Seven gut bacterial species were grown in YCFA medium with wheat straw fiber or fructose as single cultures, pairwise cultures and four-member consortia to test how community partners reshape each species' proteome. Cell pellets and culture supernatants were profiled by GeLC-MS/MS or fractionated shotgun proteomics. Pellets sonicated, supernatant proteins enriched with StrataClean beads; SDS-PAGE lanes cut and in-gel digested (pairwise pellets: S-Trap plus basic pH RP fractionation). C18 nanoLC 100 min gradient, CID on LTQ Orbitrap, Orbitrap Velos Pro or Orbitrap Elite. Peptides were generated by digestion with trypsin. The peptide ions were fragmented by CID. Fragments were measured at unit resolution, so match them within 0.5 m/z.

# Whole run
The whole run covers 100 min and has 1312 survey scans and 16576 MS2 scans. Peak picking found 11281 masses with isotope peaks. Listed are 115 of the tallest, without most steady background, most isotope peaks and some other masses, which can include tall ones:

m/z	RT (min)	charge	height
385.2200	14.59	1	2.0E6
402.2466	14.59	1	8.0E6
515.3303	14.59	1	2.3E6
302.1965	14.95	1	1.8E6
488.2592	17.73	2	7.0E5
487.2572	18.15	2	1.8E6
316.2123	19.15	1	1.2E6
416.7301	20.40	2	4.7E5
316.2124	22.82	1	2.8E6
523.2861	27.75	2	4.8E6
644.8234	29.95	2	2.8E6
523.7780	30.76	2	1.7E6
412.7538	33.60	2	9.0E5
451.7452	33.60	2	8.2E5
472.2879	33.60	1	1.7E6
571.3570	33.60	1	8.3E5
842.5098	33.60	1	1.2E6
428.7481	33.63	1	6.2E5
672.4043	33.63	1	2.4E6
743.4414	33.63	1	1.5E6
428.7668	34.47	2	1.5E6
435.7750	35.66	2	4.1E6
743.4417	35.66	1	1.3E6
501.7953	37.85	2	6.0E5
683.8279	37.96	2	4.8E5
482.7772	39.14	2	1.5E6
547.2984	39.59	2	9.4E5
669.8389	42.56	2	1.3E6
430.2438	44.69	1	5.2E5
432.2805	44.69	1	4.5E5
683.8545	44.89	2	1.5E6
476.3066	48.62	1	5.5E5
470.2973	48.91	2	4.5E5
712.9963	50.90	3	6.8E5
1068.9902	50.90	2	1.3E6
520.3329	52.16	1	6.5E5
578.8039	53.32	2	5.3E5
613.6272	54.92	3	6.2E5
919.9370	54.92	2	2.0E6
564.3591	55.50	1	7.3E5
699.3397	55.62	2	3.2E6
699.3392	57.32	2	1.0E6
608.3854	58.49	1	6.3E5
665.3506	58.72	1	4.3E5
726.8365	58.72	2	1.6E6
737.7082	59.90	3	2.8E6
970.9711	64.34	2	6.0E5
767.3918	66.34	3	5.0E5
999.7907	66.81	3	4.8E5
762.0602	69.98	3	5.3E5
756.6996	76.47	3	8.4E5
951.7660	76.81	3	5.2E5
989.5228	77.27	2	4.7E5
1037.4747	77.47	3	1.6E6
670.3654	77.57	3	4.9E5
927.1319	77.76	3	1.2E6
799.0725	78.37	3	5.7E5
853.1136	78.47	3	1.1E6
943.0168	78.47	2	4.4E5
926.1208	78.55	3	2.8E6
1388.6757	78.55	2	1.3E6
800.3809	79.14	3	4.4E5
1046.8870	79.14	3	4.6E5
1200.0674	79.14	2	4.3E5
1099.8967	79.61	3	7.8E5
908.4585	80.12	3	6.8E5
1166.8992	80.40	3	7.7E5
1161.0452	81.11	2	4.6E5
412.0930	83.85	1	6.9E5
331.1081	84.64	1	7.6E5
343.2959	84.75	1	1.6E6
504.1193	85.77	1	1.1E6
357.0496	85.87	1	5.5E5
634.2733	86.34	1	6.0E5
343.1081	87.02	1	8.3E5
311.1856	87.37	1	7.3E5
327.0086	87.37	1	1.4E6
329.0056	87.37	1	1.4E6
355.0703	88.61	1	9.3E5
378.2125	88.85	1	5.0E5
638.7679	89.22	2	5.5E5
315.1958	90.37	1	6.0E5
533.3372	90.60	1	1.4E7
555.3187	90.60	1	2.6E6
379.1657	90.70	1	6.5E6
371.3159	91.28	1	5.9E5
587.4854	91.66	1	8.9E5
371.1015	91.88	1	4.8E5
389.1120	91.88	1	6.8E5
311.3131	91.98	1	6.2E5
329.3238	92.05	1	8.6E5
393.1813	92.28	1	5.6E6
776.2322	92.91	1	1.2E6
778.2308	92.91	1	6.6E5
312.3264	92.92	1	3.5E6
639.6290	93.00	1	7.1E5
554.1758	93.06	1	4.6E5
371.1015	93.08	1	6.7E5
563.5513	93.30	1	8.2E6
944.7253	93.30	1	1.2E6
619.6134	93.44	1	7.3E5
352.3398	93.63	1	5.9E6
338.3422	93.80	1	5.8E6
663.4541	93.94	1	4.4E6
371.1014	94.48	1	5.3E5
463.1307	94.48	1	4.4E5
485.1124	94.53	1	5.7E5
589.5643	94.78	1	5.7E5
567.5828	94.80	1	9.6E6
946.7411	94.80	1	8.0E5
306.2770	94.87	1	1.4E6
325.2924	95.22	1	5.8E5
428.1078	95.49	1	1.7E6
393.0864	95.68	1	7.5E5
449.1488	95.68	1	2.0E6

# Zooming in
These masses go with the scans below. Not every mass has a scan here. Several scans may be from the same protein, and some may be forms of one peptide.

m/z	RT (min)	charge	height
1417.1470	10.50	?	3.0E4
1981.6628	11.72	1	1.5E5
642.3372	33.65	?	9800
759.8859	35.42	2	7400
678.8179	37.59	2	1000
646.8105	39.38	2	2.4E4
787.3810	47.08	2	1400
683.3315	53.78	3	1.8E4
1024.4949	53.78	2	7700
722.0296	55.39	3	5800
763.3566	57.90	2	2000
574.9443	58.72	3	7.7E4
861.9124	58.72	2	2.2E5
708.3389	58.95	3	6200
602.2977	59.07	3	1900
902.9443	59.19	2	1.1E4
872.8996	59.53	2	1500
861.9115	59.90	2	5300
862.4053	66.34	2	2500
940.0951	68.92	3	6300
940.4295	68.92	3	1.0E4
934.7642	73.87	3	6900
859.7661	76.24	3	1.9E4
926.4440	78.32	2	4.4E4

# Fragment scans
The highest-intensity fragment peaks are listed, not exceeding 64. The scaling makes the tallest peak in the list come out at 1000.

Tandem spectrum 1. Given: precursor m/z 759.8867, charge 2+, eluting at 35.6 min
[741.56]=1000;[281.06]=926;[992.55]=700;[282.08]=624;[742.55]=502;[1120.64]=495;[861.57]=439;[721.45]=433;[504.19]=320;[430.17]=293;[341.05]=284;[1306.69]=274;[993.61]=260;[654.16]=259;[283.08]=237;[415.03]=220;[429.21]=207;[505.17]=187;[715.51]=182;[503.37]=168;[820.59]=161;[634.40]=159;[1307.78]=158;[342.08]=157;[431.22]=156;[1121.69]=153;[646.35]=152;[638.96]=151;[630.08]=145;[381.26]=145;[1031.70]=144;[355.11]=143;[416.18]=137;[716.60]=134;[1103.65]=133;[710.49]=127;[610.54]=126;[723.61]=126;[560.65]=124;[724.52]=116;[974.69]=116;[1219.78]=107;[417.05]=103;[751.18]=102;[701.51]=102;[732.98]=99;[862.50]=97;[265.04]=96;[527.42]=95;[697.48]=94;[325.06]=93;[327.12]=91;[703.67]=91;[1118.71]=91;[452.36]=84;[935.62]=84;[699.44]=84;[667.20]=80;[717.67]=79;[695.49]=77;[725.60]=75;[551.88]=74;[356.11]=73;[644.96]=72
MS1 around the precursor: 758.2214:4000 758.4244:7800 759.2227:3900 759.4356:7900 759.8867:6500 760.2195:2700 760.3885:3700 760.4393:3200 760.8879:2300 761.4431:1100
Peptide: VISVQGDVSTEEGAK
Assignment confidence: 99%
Protein: 3-oxoacyl-[acyl-carrier-protein] reductase (SAMN02745229_03179, A0A1M6BKQ4, Butyrivibrio fibrisolvens)
Peak labels: 381.26 is b4-H2O, 527.42 is b5, 551.88 is y11-H2O++, 610.54 is y12++, 634.40 is y6, 644.96 is y13-H2O++, 654.16 is y13++, 699.44 is b7, 710.49 is y14++, 721.45 is y7, 751.18 is parent-H2O++, 820.59 is y8, 935.62 is y9, 992.55 is y10, 993.61 is y10 iso1, 1120.64 is y11, 1121.69 is y11 iso1, 1219.78 is y12, 1306.69 is y13, 1307.78 is y13 iso1

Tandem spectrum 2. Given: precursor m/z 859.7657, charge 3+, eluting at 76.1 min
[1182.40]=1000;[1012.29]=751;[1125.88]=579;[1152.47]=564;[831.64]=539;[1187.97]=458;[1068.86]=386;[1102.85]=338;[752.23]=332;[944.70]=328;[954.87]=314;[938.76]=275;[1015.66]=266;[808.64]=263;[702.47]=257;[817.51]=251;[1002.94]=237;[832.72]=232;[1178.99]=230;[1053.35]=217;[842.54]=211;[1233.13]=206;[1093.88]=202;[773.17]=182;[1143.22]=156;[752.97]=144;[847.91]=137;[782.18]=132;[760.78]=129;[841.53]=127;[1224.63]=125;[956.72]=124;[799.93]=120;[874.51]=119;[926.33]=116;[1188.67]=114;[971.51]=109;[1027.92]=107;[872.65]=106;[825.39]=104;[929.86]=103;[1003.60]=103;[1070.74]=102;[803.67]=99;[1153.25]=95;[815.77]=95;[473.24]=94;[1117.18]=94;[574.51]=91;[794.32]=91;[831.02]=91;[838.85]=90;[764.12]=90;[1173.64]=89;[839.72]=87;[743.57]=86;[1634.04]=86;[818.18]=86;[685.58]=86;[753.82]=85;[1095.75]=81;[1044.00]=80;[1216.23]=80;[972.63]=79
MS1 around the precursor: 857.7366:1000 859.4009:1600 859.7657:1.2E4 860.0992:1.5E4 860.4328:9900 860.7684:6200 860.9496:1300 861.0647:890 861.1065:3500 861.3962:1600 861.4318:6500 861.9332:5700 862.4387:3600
Peptide: ITLNIDGEGSHDFYALEQTVVAGK
Assignment confidence: 99%
Protein: DUF1292 domain-containing protein (SAMN02745229_02076, A0A1M5Z9S5, Butyrivibrio fibrisolvens)
Peak labels: 473.24 is y5 or y9++, 574.51 is y6, 685.58 is y7-NH3, 702.47 is y7, 773.17 is b14-H2O++, 782.18 is b14++, 808.64 is b15-H2O++, 817.51 is b15++, 831.64 is y8, 832.72 is y8 iso1, 926.33 is y17++, 938.76 is b17++, 944.70 is y9, 954.87 is y18++, 1002.94 is b18++, 1012.29 is y19++, 1015.66 is y10, 1053.35 is b19++, 1068.86 is y20++, 1093.88 is b20-H2O++, 1102.85 is b20++, 1125.88 is y21++, 1143.22 is b21-H2O++, 1152.47 is b21++, 1178.99 is b22-H2O++ or y11, 1182.40 is y22++, 1187.97 is b22++, 1216.23 is b23++, 1634.04 is b15

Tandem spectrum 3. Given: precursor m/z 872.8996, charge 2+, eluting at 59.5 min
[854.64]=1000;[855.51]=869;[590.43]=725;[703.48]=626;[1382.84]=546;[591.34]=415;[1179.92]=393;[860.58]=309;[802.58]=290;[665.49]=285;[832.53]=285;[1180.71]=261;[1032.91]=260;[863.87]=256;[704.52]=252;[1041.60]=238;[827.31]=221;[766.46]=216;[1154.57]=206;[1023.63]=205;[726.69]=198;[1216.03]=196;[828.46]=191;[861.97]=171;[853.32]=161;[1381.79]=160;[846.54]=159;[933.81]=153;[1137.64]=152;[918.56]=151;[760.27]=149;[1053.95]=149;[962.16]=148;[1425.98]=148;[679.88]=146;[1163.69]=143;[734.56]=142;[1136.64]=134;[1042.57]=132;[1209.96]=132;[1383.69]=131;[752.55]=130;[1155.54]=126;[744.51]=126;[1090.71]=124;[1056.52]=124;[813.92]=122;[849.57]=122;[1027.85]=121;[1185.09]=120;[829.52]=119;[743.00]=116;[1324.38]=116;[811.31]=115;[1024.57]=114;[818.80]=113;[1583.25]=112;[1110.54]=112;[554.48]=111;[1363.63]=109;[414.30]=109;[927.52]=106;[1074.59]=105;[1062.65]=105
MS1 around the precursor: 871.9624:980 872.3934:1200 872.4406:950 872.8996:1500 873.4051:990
Peptide: M(ox)NTSDFDDVISTNLR with an M+1 precursor
Assignment confidence: 99%
Protein: 3-oxoacyl-[acyl-carrier-protein] reductase (SAMN02745229_03179, A0A1M6BKQ4, Butyrivibrio fibrisolvens)
Peak labels: 590.43 is y5, 703.48 is y6, 704.52 is y6 iso1, 802.58 is y7, 827.31 is b7, 1041.60 is b9, 1042.57 is b9 iso1, 1136.64 is b10-H2O, 1154.57 is b10, 1155.54 is b10 iso1, 1179.92 is y10, 1381.79 is y12

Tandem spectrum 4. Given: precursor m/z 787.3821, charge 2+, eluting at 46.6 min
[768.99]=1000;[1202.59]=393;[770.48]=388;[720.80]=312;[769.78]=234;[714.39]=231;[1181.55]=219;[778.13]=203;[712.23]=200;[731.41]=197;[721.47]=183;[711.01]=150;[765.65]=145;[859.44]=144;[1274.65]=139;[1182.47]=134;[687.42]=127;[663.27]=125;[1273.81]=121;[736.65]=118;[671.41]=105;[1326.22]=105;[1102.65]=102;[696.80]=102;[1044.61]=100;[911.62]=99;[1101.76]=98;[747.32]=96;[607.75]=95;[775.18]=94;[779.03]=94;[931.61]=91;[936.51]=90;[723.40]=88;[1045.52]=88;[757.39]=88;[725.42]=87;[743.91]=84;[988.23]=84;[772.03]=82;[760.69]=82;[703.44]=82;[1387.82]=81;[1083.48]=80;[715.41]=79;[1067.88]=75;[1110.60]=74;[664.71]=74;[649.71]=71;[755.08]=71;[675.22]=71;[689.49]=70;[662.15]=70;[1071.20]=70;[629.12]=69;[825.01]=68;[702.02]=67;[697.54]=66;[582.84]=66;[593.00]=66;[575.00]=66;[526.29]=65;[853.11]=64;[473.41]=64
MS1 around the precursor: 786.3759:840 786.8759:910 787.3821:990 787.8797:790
Peptide: WLATGGKPVGDVEED with an M+1 precursor
Assignment confidence: 99%
Protein: Peptide chain release factor 2 (prfB, A0A1M5ZRB0, Butyrivibrio fibrisolvens)
Peak labels: 593.00 is y12-H2O++, 663.27 is y6, 697.54 is b7-NH3, 714.39 is b7, 715.41 is b7 iso1, 720.80 is b14++, 778.13 is parent-H2O++, 859.44 is y8, 1044.61 is y10, 1083.48 is y11-H2O, 1181.55 is b12, 1182.47 is b12 iso1, 1202.59 is y12

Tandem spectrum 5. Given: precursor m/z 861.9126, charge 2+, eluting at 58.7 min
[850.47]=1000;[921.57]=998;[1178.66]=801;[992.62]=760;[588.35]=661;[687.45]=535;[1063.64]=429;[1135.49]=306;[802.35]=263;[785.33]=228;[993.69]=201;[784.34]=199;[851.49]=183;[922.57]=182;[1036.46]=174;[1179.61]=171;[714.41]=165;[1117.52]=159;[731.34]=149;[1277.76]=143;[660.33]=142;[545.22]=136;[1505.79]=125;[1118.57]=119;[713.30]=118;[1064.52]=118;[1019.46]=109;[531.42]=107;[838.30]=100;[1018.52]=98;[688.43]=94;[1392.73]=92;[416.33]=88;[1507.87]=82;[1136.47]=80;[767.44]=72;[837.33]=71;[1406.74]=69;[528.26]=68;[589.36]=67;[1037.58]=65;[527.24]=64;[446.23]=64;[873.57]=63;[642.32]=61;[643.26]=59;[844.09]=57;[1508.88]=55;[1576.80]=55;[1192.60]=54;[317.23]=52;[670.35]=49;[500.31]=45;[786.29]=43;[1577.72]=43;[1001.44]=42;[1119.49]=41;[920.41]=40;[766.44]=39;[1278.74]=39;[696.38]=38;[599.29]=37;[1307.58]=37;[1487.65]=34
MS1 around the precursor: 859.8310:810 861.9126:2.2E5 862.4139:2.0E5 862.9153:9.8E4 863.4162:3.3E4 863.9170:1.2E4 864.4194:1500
Peptide: NTDDVDAAAYVGDVVAK
Assignment confidence: 99%
Protein: Large ribosomal subunit protein uL18 (rplR, A0A1M5ZS10, Butyrivibrio fibrisolvens)
Peak labels: 317.23 is y3, 416.33 is y4, 446.23 is b4, 527.24 is b5-H2O, 528.26 is b5-NH3, 531.42 is y5, 545.22 is b5, 588.35 is y6, 589.36 is y6 iso1, 642.32 is b6-H2O, 660.33 is b6, 670.35 is y7-NH3, 687.45 is y7, 688.43 is y7 iso1, 713.30 is b7-H2O, 714.41 is b7-NH3, 731.34 is b7, 784.34 is b8-H2O, 785.33 is b8-NH3, 786.29 is b8-NH3 iso1, 802.35 is b8, 850.47 is y8, 851.49 is y8 iso1, 873.57 is b9, 921.57 is y9, 922.57 is y9 iso1, 992.62 is y10, 993.69 is y10 iso1, 1018.52 is b10-H2O, 1019.46 is b10-NH3, 1036.46 is b10, 1037.58 is b10 iso1, 1063.64 is y11, 1064.52 is y11 iso1, 1117.52 is b11-H2O, 1118.57 is b11-H2O iso1, 1135.49 is b11, 1136.47 is b11 iso1, 1178.66 is y12, 1179.61 is y12 iso1, 1192.60 is b12, 1277.76 is y13, 1278.74 is y13 iso1, 1307.58 is b13, 1392.73 is y14, 1406.74 is b14, 1487.65 is b15-H2O, 1505.79 is b15, 1507.87 is y15, 1508.88 is y15 iso1, 1576.80 is b16, 1577.72 is b16 iso1

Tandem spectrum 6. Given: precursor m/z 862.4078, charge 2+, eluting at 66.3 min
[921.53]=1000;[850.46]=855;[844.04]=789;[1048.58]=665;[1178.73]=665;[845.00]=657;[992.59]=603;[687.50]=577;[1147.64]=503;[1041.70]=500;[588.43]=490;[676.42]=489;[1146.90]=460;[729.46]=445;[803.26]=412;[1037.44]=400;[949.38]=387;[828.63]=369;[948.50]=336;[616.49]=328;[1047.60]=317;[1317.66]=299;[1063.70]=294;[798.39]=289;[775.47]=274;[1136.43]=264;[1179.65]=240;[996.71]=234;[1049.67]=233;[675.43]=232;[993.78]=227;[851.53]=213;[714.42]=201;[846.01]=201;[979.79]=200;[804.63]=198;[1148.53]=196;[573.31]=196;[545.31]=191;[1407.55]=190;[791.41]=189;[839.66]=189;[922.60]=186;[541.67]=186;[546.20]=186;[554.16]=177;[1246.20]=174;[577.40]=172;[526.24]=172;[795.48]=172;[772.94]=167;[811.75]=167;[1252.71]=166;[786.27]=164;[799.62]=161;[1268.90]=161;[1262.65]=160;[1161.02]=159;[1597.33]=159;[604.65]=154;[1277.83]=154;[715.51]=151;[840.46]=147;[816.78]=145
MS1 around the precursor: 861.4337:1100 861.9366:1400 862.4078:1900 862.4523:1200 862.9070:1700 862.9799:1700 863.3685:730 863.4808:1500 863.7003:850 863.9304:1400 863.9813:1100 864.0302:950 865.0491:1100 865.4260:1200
Relative to scan 5, this peptide measures about 0.99 Da heavier. Recurring here: that scan's y6, y7, y8, y9, y10, y11, y12 and y13.
Peptide: N(deam)TDDVDAAAYVGDVVAK
Assignment confidence: 90%
Protein: Large ribosomal subunit protein uL18 (rplR, A0A1M5ZS10, Butyrivibrio fibrisolvens)
Peak labels: 588.43 is y6, 687.50 is y7, 786.27 is b8-NH3, 803.26 is b8, 850.46 is y8, 851.53 is y8 iso1, 921.53 is y9, 922.60 is y9 iso1, 992.59 is y10, 993.78 is y10 iso1, 1037.44 is b10, 1063.70 is y11, 1136.43 is b11, 1178.73 is y12, 1179.65 is y12 iso1, 1277.83 is y13, 1407.55 is b14

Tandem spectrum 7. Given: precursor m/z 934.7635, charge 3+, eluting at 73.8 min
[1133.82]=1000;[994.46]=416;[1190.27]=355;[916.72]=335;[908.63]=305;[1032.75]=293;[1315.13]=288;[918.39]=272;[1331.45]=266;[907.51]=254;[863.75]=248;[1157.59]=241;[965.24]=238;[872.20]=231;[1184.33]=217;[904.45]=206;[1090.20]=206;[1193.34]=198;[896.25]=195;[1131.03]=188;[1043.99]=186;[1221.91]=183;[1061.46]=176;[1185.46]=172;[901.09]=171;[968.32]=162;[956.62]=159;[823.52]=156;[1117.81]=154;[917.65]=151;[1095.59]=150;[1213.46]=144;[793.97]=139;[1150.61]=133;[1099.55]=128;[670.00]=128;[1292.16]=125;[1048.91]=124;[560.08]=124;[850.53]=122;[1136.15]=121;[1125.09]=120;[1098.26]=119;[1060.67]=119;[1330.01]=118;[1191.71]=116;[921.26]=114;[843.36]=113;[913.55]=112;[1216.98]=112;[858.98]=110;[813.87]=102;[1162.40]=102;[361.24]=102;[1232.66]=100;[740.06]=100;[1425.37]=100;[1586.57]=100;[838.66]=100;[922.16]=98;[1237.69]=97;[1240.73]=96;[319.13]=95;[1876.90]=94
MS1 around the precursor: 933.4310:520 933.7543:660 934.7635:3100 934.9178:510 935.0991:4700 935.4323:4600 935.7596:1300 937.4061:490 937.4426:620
Peptide: NFGVIQTNSVGVIDNSYSGDQDMWR
Assignment confidence: 99%
Protein: dUTP diphosphatase (SAMN02745229_01056, A0A1M5WL01, Butyrivibrio fibrisolvens)
Peak labels: 319.13 is b3, 361.24 is y2, 793.97 is y13++, 823.52 is b16++, 843.36 is y14++, 850.53 is y6, 872.20 is y15++, 896.25 is b17-H2O++, 907.51 is y7, 965.24 is y17++, 968.32 is b19-H2O++, 994.46 is y8, 1060.67 is b10, 1099.55 is b11-H2O, 1117.81 is b11, 1157.59 is y9, 1184.33 is y21-H2O++, 1193.34 is y21++, 1221.91 is b23++, 1586.57 is y13

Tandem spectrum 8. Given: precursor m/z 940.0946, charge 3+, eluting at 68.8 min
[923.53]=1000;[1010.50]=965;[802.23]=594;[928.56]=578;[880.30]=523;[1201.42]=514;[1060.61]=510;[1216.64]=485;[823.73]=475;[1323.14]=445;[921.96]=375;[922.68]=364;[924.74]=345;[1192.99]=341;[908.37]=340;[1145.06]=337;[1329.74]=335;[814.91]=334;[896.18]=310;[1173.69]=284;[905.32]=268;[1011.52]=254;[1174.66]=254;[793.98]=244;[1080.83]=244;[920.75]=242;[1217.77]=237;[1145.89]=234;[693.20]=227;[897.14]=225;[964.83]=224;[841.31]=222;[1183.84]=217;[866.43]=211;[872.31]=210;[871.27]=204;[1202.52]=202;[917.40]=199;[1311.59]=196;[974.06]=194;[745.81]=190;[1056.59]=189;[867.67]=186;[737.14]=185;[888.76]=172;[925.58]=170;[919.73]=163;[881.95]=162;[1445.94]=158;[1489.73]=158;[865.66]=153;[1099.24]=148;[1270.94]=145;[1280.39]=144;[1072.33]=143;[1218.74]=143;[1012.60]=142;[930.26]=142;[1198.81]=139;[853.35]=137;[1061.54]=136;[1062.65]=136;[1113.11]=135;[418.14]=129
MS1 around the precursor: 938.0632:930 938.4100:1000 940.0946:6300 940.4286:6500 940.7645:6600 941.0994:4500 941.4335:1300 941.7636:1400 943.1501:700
Compared with scan 7, the neutral mass is about 15.99 Da heavier. The peaks in common include scan 7's b10 and b16++. Moved by the same mass, divided by the ion's charge: scan 7's y6 to 866.43, y7 to 923.53, y8 to 1010.50, y9 to 1173.69, y13++ to 802.23.
Peptide: NFGVIQTNSVGVIDNSYSGDQDM(ox)WR
Assignment confidence: 90%
Protein: dUTP diphosphatase (SAMN02745229_01056, A0A1M5WL01, Butyrivibrio fibrisolvens)
Peak labels: 418.14 is b4, 802.23 is y13++, 823.73 is b16++, 866.43 is y6, 880.30 is y15++, 896.18 is b17-H2O++, 905.32 is b17++ or y7-H2O, 923.53 is y7, 1010.50 is y8, 1011.52 is y8 iso1, 1060.61 is b10, 1061.54 is b10 iso1, 1080.83 is y19++, 1173.69 is y9, 1174.66 is y9 iso1, 1201.42 is y21++, 1216.64 is b12, 1217.77 is b12 iso1, 1329.74 is b13, 1489.73 is y12

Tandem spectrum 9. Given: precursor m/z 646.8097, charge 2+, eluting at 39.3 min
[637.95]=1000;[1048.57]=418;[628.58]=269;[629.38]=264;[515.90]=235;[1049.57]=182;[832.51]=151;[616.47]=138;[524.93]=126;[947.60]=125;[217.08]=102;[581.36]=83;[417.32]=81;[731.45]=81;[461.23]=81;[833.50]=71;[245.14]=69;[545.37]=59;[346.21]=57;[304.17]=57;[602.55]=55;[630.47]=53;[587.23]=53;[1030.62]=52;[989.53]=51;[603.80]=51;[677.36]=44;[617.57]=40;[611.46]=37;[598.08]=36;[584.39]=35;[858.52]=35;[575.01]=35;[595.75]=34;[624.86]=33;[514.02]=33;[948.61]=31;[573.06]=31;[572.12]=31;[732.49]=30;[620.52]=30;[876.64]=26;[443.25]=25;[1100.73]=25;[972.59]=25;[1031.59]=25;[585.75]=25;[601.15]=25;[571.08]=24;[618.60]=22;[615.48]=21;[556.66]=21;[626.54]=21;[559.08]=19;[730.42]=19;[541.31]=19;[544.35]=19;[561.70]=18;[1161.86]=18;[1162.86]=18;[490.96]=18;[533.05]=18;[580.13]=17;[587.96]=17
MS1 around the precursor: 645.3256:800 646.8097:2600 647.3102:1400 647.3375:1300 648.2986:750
Peptide: MLTDTDAQLER
Assignment confidence: 99%
Protein: Arabinogalactan oligomer / maltooligosaccharide transport system substrate-binding protein (SAMN02745229_03142, A0A1M6BE07, Butyrivibrio fibrisolvens)
Peak labels: 217.08 is a2, 245.14 is b2, 304.17 is y2, 346.21 is b3, 417.32 is y3, 443.25 is b4-H2O, 461.23 is b4, 515.90 is y9-H2O++, 524.93 is y9++, 544.35 is b5-H2O, 545.37 is y4, 581.36 is y10++, 616.47 is y5, 617.57 is y5 iso1, 637.95 is parent-H2O++, 677.36 is b6, 730.42 is b7-H2O, 731.45 is y6, 732.49 is y6 iso1, 832.51 is y7, 833.50 is y7 iso1, 858.52 is b8-H2O, 947.60 is y8, 948.61 is y8 iso1, 972.59 is b9-NH3, 989.53 is b9, 1030.62 is y9-H2O, 1048.57 is y9, 1049.57 is y9 iso1

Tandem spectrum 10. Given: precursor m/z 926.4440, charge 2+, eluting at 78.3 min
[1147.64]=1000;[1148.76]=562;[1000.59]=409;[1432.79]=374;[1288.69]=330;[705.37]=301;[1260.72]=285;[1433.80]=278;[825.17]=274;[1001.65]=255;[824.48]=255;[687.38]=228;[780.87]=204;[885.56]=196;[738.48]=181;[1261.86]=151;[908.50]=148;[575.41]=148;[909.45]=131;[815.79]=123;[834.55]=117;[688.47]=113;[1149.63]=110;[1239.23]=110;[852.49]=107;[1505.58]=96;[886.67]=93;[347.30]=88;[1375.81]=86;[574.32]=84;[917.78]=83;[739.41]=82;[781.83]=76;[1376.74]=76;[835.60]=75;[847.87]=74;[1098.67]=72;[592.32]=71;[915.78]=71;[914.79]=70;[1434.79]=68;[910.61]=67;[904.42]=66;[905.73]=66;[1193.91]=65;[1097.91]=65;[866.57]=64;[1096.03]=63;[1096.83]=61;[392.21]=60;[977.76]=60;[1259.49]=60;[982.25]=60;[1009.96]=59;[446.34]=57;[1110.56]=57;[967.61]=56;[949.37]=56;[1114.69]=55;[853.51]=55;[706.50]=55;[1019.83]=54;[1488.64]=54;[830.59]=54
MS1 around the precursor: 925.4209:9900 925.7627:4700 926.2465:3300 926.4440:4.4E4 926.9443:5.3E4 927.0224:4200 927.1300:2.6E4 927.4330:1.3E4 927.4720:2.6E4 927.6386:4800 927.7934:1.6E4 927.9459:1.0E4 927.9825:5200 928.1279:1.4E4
Peptide: GFSGAGDIFDFYEVTVK
Assignment confidence: 99%
Protein: Alpha-glucosidase (SAMN02745229_02844, A0A1M5ZZ77, Butyrivibrio fibrisolvens)
Peak labels: 347.30 is y3, 392.21 is a5, 446.34 is y4, 574.32 is b7-H2O, 575.41 is y5, 592.32 is b7, 687.38 is b8-H2O, 688.47 is b8-H2O iso1, 705.37 is b8, 706.50 is b8 iso1, 738.48 is y6, 739.41 is y6 iso1, 780.87 is y14++, 824.48 is y15++ or a9, 834.55 is b9-H2O, 835.60 is b9-H2O iso1, 852.49 is b9, 853.51 is b9 iso1, 885.56 is y7, 886.67 is y7 iso1, 917.78 is parent-H2O++, 967.61 is b10, 1000.59 is y8, 1001.65 is y8 iso1, 1114.69 is b11, 1147.64 is y9, 1148.76 is y9 iso1, 1260.72 is y10, 1261.86 is y10 iso1, 1375.81 is y11, 1376.74 is y11 iso1, 1432.79 is y12, 1433.80 is y12 iso1

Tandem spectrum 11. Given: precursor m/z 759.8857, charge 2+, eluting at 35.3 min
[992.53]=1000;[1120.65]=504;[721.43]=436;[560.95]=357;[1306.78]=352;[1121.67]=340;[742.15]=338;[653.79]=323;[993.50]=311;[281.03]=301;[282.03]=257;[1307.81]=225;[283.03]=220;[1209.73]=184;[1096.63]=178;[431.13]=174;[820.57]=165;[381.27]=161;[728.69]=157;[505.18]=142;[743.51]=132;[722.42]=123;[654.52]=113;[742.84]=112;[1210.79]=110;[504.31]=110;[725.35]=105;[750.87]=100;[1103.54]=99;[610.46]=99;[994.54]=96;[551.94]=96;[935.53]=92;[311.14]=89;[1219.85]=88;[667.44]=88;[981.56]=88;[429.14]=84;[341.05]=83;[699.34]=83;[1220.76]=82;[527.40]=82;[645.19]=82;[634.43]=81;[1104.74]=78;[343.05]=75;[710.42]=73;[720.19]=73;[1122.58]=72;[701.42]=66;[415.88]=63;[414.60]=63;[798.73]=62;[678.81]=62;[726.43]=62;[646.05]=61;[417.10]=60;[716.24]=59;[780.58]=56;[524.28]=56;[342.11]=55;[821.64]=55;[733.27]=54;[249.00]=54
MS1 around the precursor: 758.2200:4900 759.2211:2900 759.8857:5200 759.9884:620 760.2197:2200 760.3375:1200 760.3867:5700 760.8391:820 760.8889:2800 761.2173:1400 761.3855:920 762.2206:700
Same precursor as scan 1 and at about the same time. Recurring here: scan 1's y8, y9, y10, y11, y12++, y13, y13++ and y14++.
Peptide: VISVQGDVSTEEGAK
Assignment confidence: 99%
Protein: 3-oxoacyl-[acyl-carrier-protein] reductase (SAMN02745229_03179, A0A1M6BKQ4, Butyrivibrio fibrisolvens)
Peak labels: 381.27 is b4-H2O, 527.40 is b5, 551.94 is y11-H2O++, 560.95 is y11++, 610.46 is y12++, 634.43 is y6, 653.79 is y13++, 699.34 is b7, 701.42 is y14-H2O++, 710.42 is y14++, 721.43 is y7, 722.42 is y7 iso1, 750.87 is parent-H2O++, 780.58 is b8-H2O, 798.73 is b8, 820.57 is y8, 821.64 is y8 iso1, 935.53 is y9, 992.53 is y10, 993.50 is y10 iso1, 1103.54 is y11-NH3, 1120.65 is y11, 1121.67 is y11 iso1, 1306.78 is y13, 1307.81 is y13 iso1

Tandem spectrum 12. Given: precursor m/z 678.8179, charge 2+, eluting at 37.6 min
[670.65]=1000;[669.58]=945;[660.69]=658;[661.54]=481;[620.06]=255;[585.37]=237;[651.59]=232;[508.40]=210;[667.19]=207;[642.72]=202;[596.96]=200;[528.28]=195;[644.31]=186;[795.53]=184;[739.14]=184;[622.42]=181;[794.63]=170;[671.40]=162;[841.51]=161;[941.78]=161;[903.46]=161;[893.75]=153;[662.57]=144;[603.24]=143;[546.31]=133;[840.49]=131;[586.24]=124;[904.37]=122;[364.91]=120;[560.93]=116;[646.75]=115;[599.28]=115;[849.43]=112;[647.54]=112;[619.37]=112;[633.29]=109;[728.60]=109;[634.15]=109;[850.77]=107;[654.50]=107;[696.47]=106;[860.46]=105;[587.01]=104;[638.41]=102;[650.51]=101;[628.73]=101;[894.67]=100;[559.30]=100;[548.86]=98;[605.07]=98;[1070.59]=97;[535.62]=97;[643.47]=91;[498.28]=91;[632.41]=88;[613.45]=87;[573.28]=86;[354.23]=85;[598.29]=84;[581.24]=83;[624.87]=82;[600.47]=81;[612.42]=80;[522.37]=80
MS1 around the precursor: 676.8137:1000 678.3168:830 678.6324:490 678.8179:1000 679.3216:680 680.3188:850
Peptide: ALTETAM(ox)NEFGR with an M+1 precursor
Assignment confidence: 99%
Protein: 3-oxoacyl-[acyl-carrier-protein] reductase (SAMN02745229_03179, A0A1M6BKQ4, Butyrivibrio fibrisolvens)
Peak labels: 498.28 is b5-H2O, 508.40 is y4, 622.42 is y5, 669.58 is parent-H2O++, 840.49 is y7, 1070.59 is y9

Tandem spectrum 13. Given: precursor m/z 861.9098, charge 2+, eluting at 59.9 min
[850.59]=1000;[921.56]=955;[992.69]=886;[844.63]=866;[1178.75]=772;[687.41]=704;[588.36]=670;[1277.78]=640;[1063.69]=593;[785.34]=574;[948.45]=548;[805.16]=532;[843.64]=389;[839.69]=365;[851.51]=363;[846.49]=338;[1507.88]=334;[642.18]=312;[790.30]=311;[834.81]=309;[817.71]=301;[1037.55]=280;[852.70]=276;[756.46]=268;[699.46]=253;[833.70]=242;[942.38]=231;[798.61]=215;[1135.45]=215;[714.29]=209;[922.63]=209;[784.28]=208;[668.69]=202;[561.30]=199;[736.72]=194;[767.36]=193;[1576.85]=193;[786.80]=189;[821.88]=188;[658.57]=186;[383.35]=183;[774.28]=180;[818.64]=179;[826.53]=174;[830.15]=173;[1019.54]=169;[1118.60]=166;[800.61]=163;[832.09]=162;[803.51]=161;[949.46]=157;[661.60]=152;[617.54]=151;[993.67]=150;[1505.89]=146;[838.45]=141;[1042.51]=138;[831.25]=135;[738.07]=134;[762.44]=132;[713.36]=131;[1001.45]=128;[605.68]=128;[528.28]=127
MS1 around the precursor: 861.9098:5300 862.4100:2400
Same precursor as scan 5. Shared peaks include that scan's y7, y8, y9, y10, y11, y12, y13 and y15.
Peptide: NTDDVDAAAYVGDVVAK
Assignment confidence: 99%
Protein: Large ribosomal subunit protein uL18 (rplR, A0A1M5ZS10, Butyrivibrio fibrisolvens)
Peak labels: 528.28 is b5-NH3, 588.36 is y6, 687.41 is y7, 713.36 is b7-H2O, 714.29 is b7-NH3, 805.16 is y16++, 850.59 is y8, 851.51 is y8 iso1, 921.56 is y9, 922.63 is y9 iso1, 992.69 is y10, 993.67 is y10 iso1, 1019.54 is b10-NH3, 1063.69 is y11, 1118.60 is b11-NH3, 1135.45 is b11, 1178.75 is y12, 1277.78 is y13, 1505.89 is b15, 1507.88 is y15, 1576.85 is b16

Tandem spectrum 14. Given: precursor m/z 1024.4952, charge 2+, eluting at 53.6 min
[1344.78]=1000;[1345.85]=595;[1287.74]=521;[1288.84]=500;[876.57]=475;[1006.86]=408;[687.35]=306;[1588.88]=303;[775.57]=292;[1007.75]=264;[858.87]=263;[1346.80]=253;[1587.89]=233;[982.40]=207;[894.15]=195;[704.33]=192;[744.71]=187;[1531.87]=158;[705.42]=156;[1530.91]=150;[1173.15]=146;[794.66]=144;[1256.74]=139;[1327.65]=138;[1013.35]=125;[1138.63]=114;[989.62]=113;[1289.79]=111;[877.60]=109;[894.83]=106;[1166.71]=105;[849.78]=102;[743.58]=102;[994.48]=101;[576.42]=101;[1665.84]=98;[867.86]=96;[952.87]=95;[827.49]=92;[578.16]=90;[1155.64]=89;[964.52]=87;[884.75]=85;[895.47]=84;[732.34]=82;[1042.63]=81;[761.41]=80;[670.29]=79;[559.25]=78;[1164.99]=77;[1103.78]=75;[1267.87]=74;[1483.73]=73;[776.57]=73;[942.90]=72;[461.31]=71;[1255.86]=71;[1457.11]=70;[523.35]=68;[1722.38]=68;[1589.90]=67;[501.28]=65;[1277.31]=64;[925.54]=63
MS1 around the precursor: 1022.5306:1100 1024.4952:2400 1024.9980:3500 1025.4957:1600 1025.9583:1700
Peptide: FNAQGWGPSNLTAQGDSAVK
Assignment confidence: 99%
Protein: Arabinogalactan oligomer / maltooligosaccharide transport system substrate-binding protein (SAMN02745229_03142, A0A1M6BE07, Butyrivibrio fibrisolvens)
Peak labels: 461.31 is b4, 501.28 is b5-NH3, 559.25 is y6-NH3, 576.42 is y6, 687.35 is b6-NH3, 704.33 is b6 or y7, 743.58 is b7-H2O, 761.41 is b7, 775.57 is y8, 776.57 is y8 iso1, 794.66 is y16++, 858.87 is y17++, 876.57 is y9, 877.60 is y9 iso1, 894.15 is y18++, 989.62 is y10, 1042.63 is b10-NH3, 1103.78 is y11, 1155.64 is b11-NH3, 1255.86 is b12-H2O, 1256.74 is b12-NH3, 1287.74 is y13, 1288.84 is y13 iso1, 1344.78 is y14, 1345.85 is y14 iso1, 1530.91 is y15, 1531.87 is y15 iso1, 1587.89 is y16

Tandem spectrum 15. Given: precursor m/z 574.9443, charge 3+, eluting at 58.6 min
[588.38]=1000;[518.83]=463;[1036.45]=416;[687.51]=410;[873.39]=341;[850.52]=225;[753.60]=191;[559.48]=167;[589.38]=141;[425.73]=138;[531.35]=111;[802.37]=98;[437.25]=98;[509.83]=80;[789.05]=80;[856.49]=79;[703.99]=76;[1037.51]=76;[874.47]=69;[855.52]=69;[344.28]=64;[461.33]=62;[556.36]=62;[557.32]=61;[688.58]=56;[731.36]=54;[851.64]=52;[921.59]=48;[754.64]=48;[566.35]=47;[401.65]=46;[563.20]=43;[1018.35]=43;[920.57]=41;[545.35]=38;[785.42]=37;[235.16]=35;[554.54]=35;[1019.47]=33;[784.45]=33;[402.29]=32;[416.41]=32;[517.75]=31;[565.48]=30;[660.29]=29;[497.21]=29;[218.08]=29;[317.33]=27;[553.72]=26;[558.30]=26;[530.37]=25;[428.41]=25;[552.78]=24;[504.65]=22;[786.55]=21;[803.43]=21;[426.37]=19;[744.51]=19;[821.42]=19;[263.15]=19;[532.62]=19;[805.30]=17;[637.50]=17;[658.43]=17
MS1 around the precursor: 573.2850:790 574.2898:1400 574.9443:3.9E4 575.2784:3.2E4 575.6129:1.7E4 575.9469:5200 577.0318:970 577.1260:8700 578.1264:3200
Same neutral mass as scan 5, in a different charge state and at about the same time. Shared peaks include scan 5's b10, y3, y4, y5, y6, y7, y8 and y9.
Peptide: NTDDVDAAAYVGDVVAK
Assignment confidence: 99%
Protein: Large ribosomal subunit protein uL18 (rplR, A0A1M5ZS10, Butyrivibrio fibrisolvens)
Peak labels: 317.33 is y3, 344.28 is y7++, 401.65 is b8++, 416.41 is y4, 425.73 is y8++, 437.25 is b9++, 461.33 is y9++, 518.83 is b10++, 531.35 is y5, 545.35 is b5, 559.48 is b11-H2O++, 588.38 is y6, 589.38 is y6 iso1, 660.29 is b6, 687.51 is y7, 688.58 is y7 iso1, 703.99 is b14++, 731.36 is b7, 753.60 is b15++, 802.37 is b8, 803.43 is b8 iso1, 850.52 is y8, 851.64 is y8 iso1, 873.39 is b9, 874.47 is b9 iso1, 921.59 is y9, 1036.45 is b10, 1037.51 is b10 iso1

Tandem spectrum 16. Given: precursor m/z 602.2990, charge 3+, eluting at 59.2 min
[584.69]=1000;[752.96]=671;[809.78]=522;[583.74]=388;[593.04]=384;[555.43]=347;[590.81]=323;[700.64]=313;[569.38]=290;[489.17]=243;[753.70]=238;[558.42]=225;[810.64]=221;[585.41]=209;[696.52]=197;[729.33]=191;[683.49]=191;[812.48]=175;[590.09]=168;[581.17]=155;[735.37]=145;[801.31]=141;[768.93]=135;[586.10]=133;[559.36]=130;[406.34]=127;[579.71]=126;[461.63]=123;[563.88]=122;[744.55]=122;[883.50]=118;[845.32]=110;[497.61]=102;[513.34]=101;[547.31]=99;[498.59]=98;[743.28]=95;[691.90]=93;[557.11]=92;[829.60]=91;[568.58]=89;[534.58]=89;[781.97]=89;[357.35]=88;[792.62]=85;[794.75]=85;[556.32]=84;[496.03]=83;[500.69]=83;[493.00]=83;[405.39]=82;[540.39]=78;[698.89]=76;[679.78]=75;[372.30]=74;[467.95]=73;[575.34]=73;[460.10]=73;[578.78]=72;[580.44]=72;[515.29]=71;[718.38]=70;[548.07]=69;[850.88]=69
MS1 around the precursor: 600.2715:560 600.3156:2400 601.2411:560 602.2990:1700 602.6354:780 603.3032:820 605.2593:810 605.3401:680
Peptide: DANPNAIILAENYGSSR
Assignment confidence: 99%
Protein: Alpha-glucosidase (SAMN02745229_02844, A0A1M5ZZ77, Butyrivibrio fibrisolvens)
Peak labels: 405.39 is b8++, 406.34 is y4, 497.61 is b10++, 555.43 is y10++, 569.38 is y5, 683.49 is y6, 696.52 is b7, 700.64 is b13++, 752.96 is y14++, 812.48 is y7, 883.50 is y8

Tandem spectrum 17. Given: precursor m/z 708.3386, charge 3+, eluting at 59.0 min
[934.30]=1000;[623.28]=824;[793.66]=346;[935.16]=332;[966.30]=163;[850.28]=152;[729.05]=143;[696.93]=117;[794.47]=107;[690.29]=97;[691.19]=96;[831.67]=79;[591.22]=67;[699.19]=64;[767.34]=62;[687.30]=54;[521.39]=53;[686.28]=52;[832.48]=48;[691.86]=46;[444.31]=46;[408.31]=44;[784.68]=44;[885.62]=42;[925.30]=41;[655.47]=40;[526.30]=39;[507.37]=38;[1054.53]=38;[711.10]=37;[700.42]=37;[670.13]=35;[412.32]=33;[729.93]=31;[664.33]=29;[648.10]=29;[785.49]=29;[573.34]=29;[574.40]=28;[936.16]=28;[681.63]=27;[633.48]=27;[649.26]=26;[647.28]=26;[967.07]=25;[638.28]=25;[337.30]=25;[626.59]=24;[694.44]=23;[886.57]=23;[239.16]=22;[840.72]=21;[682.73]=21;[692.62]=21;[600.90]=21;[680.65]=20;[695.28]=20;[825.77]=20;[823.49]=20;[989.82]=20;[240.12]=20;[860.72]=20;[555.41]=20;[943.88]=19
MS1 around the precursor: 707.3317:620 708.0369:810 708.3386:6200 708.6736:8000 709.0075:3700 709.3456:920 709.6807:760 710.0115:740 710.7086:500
Peptide: QQPAIEFEEVEHLEGPDR
Assignment confidence: 99%
Protein: dUTP diphosphatase (SAMN02745229_01056, A0A1M5WL01, Butyrivibrio fibrisolvens)
Peak labels: 239.16 is b2-H2O, 444.31 is y4, 526.30 is y9++, 573.34 is y5, 623.28 is y16+++, 655.47 is y11++, 686.28 is y6, 729.05 is y12++, 793.66 is y13++, 823.49 is y7, 850.28 is y14++, 885.62 is y15++, 934.30 is y16++, 966.30 is b17-H2O++ or b17-NH3++

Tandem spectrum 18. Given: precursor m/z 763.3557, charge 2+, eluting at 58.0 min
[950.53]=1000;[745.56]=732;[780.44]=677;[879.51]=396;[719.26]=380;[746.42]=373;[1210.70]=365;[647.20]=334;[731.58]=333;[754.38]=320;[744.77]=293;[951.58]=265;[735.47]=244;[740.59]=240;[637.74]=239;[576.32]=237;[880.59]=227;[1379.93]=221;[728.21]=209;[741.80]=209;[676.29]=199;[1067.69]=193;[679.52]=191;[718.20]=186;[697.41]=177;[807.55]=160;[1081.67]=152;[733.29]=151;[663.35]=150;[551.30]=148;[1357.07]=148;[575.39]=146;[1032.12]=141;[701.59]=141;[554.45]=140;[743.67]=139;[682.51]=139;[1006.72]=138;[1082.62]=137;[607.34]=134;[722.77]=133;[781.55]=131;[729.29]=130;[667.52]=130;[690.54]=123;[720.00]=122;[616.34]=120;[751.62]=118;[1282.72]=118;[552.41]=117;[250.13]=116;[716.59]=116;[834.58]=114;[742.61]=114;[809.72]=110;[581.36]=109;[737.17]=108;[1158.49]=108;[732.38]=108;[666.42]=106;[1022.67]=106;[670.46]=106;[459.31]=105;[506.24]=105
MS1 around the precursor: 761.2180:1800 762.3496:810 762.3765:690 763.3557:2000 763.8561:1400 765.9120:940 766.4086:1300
Peptide: MLAEMAVNDAEGFK
Assignment confidence: 99%
Protein: Large ribosomal subunit protein bL20 (rplT, A0A1M5YHQ4, Butyrivibrio fibrisolvens)
Peak labels: 551.30 is y5, 576.32 is b5, 647.20 is b6, 666.42 is y6, 754.38 is parent-H2O++, 780.44 is y7, 781.55 is y7 iso1, 879.51 is y8, 880.59 is y8 iso1, 950.53 is y9, 951.58 is y9 iso1, 1081.67 is y10, 1158.49 is b11-NH3, 1210.70 is y11

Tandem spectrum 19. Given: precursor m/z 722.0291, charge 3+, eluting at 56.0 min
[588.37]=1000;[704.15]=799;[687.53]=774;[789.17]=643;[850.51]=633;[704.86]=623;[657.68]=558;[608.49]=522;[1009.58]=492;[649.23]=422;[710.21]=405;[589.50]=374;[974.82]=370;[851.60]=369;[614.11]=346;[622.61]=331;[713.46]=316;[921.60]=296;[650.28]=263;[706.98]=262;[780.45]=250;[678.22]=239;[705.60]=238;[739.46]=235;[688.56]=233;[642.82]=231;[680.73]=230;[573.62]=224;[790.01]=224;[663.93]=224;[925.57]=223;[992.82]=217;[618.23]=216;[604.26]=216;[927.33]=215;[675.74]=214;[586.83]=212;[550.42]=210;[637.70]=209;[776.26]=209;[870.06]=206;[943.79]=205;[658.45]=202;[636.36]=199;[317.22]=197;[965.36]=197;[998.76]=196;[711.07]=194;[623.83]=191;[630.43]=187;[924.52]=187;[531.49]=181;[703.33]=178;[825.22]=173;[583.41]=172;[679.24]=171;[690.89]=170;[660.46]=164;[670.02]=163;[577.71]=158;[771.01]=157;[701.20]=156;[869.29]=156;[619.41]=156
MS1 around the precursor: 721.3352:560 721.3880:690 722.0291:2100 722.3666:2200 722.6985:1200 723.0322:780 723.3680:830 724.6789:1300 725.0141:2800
Relative to scan 15, this peptide measures about 441.25 Da heavier. The peaks in common include scan 15's y3, y5, y6, y7, y8 and y9. Shifted by that mass, divided by the ion's charge: scan 15's b8++ to 622.61 (b12++ here), b10++ to 739.46 (b14++ here), b14++ to 924.52 (b18++ here).
Peptide: AELKNTDDVDAAAYVGDVVAK
Assignment confidence: 99%
Protein: Large ribosomal subunit protein uL18 (rplR, A0A1M5ZS10, Butyrivibrio fibrisolvens)
Peak labels: 317.22 is y3, 531.49 is y5, 586.83 is b11++, 588.37 is y6, 589.50 is y6 iso1, 622.61 is b12++, 687.53 is y7, 688.56 is y7 iso1, 739.46 is b14++, 789.17 is b15++, 850.51 is y8, 851.60 is y8 iso1, 921.60 is y9, 924.52 is b18++, 1009.58 is b20++

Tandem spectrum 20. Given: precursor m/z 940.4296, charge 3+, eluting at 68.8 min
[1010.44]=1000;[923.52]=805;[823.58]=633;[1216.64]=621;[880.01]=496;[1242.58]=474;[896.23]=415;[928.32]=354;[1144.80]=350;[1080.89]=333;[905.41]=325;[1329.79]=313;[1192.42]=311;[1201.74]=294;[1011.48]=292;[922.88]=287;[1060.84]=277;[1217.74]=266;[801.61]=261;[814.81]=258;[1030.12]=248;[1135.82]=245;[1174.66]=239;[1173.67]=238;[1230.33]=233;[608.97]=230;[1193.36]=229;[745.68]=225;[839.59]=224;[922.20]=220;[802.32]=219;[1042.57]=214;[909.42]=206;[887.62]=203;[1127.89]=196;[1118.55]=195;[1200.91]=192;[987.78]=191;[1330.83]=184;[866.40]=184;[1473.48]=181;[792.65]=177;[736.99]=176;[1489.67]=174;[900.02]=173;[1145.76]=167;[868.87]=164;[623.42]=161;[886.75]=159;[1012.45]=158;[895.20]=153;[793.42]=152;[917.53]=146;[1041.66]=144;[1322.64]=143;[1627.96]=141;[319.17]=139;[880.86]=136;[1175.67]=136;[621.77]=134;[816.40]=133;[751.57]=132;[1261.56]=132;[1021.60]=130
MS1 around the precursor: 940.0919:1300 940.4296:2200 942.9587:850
Peptide: NFGVIQTNSVGVIDNSYSGDQDM(ox)WR with an M+1 precursor
Assignment confidence: 95%
Protein: dUTP diphosphatase (SAMN02745229_01056, A0A1M5WL01, Butyrivibrio fibrisolvens)
Peak labels: 319.17 is b3, 608.97 is b12++, 623.42 is y4, 745.68 is y12++, 751.57 is y5, 802.32 is y13++, 823.58 is b16++, 866.40 is y6, 880.01 is y15++, 896.23 is b17-H2O++, 905.41 is b17++, 923.52 is y7, 1010.44 is y8, 1011.48 is y8 iso1, 1030.12 is y18++, 1042.57 is b10-H2O, 1080.89 is y19++, 1144.80 is y20++, 1173.67 is y9, 1200.91 is y21++, 1216.64 is b12, 1217.74 is b12 iso1, 1322.64 is b24++, 1329.79 is b13, 1330.83 is b13 iso1, 1489.67 is y12, 1627.96 is b16-H2O

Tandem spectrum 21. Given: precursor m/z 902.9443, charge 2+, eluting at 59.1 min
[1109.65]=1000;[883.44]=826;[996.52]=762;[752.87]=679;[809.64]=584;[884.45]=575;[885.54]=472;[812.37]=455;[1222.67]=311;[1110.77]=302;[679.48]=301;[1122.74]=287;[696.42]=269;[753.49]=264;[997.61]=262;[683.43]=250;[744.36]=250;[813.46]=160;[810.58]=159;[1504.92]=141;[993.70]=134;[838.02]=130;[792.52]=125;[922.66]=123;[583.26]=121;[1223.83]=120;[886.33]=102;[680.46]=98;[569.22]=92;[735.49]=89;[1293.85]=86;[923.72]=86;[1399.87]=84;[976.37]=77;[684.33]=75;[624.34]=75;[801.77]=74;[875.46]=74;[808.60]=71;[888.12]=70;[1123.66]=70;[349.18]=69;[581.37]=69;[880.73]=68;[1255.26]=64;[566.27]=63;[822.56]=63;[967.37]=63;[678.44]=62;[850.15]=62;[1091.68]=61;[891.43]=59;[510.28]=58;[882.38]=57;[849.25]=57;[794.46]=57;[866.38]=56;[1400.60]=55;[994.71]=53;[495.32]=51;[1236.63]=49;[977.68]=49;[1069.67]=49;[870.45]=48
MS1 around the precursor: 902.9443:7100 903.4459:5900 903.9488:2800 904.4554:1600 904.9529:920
Same neutral mass as scan 16, at another charge and at about the same time. Recurring here: scan 16's b7, y5, y6, y7, y8 and y14++.
Peptide: DANPNAIILAENYGSSR
Assignment confidence: 99%
Protein: Alpha-glucosidase (SAMN02745229_02844, A0A1M5ZZ77, Butyrivibrio fibrisolvens)
Peak labels: 349.18 is y3, 495.32 is b5-NH3, 566.27 is b6-NH3, 569.22 is y5, 583.26 is b6, 678.44 is b7-H2O, 679.48 is b7-NH3, 680.46 is b7-NH3 iso1, 683.43 is y6, 684.33 is y6 iso1, 696.42 is b7, 752.87 is y14++, 792.52 is b8-NH3, 794.46 is y7-H2O, 809.64 is b8, 810.58 is b8 iso1, 812.37 is y7, 813.46 is y7 iso1, 866.38 is y8-NH3, 883.44 is y8, 884.45 is y8 iso1, 922.66 is b9, 923.72 is b9 iso1, 993.70 is b10, 994.71 is b10 iso1, 996.52 is y9, 997.61 is y9 iso1, 1091.68 is y10-H2O, 1109.65 is y10, 1110.77 is y10 iso1, 1122.74 is b11, 1123.66 is b11 iso1, 1222.67 is y11, 1223.83 is y11 iso1, 1236.63 is b12, 1293.85 is y12, 1399.87 is b13, 1504.92 is y14

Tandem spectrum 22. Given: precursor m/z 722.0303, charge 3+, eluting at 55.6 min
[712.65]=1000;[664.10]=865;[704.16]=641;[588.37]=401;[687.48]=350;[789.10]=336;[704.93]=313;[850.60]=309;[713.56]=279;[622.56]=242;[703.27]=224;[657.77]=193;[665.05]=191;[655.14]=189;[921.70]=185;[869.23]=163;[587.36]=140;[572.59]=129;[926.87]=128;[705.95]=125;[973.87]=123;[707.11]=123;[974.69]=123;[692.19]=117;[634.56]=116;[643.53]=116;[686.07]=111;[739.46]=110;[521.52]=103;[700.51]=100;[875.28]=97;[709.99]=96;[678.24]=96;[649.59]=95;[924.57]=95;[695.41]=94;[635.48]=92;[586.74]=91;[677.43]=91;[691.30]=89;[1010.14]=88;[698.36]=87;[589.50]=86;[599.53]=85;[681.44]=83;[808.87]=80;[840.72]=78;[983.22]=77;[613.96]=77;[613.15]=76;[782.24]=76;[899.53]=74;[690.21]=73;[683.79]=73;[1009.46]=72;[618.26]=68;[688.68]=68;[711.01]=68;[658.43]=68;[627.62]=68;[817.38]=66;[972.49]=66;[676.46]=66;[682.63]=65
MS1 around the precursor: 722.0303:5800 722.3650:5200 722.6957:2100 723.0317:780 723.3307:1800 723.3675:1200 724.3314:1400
Same precursor as scan 19 and at about the same time. The peaks in common include that scan's b12++, b14++, b15++, b18++, y6, y7, y8 and y9.
Peptide: AELKNTDDVDAAAYVGDVVAK
Assignment confidence: 99%
Protein: Large ribosomal subunit protein uL18 (rplR, A0A1M5ZS10, Butyrivibrio fibrisolvens)
Peak labels: 588.37 is y6, 589.50 is y6 iso1, 622.56 is b12++, 687.48 is y7, 688.68 is y7 iso1, 739.46 is b14++, 789.10 is b15++, 850.60 is y8, 875.28 is b17++, 921.70 is y9, 924.57 is b18++

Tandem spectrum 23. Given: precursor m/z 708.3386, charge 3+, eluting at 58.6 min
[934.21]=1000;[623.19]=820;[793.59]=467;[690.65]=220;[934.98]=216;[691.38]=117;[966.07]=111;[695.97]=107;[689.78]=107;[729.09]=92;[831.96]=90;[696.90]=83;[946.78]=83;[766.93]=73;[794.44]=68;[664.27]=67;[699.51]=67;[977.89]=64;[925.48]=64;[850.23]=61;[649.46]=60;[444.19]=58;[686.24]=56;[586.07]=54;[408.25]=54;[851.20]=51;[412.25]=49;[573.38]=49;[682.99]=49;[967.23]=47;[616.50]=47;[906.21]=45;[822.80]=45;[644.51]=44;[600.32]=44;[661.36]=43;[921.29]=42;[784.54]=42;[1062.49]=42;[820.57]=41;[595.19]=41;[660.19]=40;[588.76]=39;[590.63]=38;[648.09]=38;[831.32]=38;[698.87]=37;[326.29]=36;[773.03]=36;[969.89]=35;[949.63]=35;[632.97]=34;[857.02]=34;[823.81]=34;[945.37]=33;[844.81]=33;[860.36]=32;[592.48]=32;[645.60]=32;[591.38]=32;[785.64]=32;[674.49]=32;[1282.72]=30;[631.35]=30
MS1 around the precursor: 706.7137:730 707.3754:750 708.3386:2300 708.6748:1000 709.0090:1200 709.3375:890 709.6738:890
Same precursor as scan 17 and at about the same time. The peaks in common include scan 17's y4, y5, y6, y12++, y13++, y16++ and y16+++.
Peptide: QQPAIEFEEVEHLEGPDR
Assignment confidence: 99%
Protein: dUTP diphosphatase (SAMN02745229_01056, A0A1M5WL01, Butyrivibrio fibrisolvens)
Peak labels: 444.19 is y4, 573.38 is y5, 623.19 is y16+++, 686.24 is y6, 729.09 is y12++, 793.59 is y13++, 934.21 is y16++, 966.07 is b17-H2O++

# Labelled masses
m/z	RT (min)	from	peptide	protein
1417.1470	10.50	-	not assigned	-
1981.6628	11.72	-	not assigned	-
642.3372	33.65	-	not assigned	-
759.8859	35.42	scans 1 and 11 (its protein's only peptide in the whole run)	VISVQGDVSTEEGAK	3-oxoacyl-[acyl-carrier-protein] reductase (A0A1M6BKQ4) (rests on one peptide)
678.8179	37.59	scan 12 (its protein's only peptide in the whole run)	ALTETAM(ox)NEFGR with an M+1 precursor	3-oxoacyl-[acyl-carrier-protein] reductase (A0A1M6BKQ4) (rests on one peptide)
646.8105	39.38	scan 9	MLTDTDAQLER	Arabinogalactan oligomer / maltooligosaccharide transport system substrate-binding protein (A0A1M6BE07)
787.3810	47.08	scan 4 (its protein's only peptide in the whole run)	WLATGGKPVGDVEED with an M+1 precursor	prfB (rests on one peptide)
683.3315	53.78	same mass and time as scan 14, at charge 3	FNAQGWGPSNLTAQGDSAVK	Arabinogalactan oligomer / maltooligosaccharide transport system substrate-binding protein (A0A1M6BE07)
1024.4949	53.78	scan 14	FNAQGWGPSNLTAQGDSAVK	Arabinogalactan oligomer / maltooligosaccharide transport system substrate-binding protein (A0A1M6BE07)
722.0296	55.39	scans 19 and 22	AELKNTDDVDAAAYVGDVVAK	rplR
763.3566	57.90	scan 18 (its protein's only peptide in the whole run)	MLAEMAVNDAEGFK	rplT (rests on one peptide)
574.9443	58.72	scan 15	NTDDVDAAAYVGDVVAK	rplR
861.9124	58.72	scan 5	NTDDVDAAAYVGDVVAK	rplR
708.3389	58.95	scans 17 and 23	QQPAIEFEEVEHLEGPDR	dUTP diphosphatase (A0A1M5WL01)
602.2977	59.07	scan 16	DANPNAIILAENYGSSR	Alpha-glucosidase (A0A1M5ZZ77)
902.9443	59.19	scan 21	DANPNAIILAENYGSSR	Alpha-glucosidase (A0A1M5ZZ77)
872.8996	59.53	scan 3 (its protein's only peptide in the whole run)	M(ox)NTSDFDDVISTNLR with an M+1 precursor	3-oxoacyl-[acyl-carrier-protein] reductase (A0A1M6BKQ4) (rests on one peptide)
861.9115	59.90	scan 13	NTDDVDAAAYVGDVVAK	rplR
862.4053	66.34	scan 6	N(deam)TDDVDAAAYVGDVVAK	rplR
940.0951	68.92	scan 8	NFGVIQTNSVGVIDNSYSGDQDM(ox)WR	dUTP diphosphatase (A0A1M5WL01)
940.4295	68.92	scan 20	NFGVIQTNSVGVIDNSYSGDQDM(ox)WR with an M+1 precursor	dUTP diphosphatase (A0A1M5WL01)
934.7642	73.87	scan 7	NFGVIQTNSVGVIDNSYSGDQDMWR	dUTP diphosphatase (A0A1M5WL01)
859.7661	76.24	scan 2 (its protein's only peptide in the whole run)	ITLNIDGEGSHDFYALEQTVVAGK	DUF1292 domain-containing protein (A0A1M5Z9S5) (rests on one peptide)
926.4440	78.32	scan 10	GFSGAGDIFDFYEVTVK	Alpha-glucosidase (A0A1M5ZZ77)

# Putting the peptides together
- Scans 1, 3, 11 and 12: 3 peptides of 3-oxoacyl-[acyl-carrier-protein] reductase (SAMN02745229_03179, A0A1M6BKQ4, Butyrivibrio fibrisolvens). These scans cover residues 63-89 and 108-122 of its 253 residues.
- Scans 5, 6, 13, 15, 19 and 22: 2 peptides of Large ribosomal subunit protein uL18 (rplR, A0A1M5ZS10, Butyrivibrio fibrisolvens). These scans cover residues 65-85 of its 122 residues.
- Scans 7, 8, 17, 20 and 23: 2 peptides of dUTP diphosphatase (SAMN02745229_01056, A0A1M5WL01, Butyrivibrio fibrisolvens). These scans cover residues 69-93 and 118-135 of its 144 residues.
- Scans 9 and 14: 2 peptides of Arabinogalactan oligomer / maltooligosaccharide transport system substrate-binding protein (SAMN02745229_03142, A0A1M6BE07, Butyrivibrio fibrisolvens). These scans cover residues 356-386 of its 452 residues.
- Scans 10, 16 and 21: 2 peptides of Alpha-glucosidase (SAMN02745229_02844, A0A1M5ZZ77, Butyrivibrio fibrisolvens). These scans cover residues 64-80 and 413-429 of its 695 residues.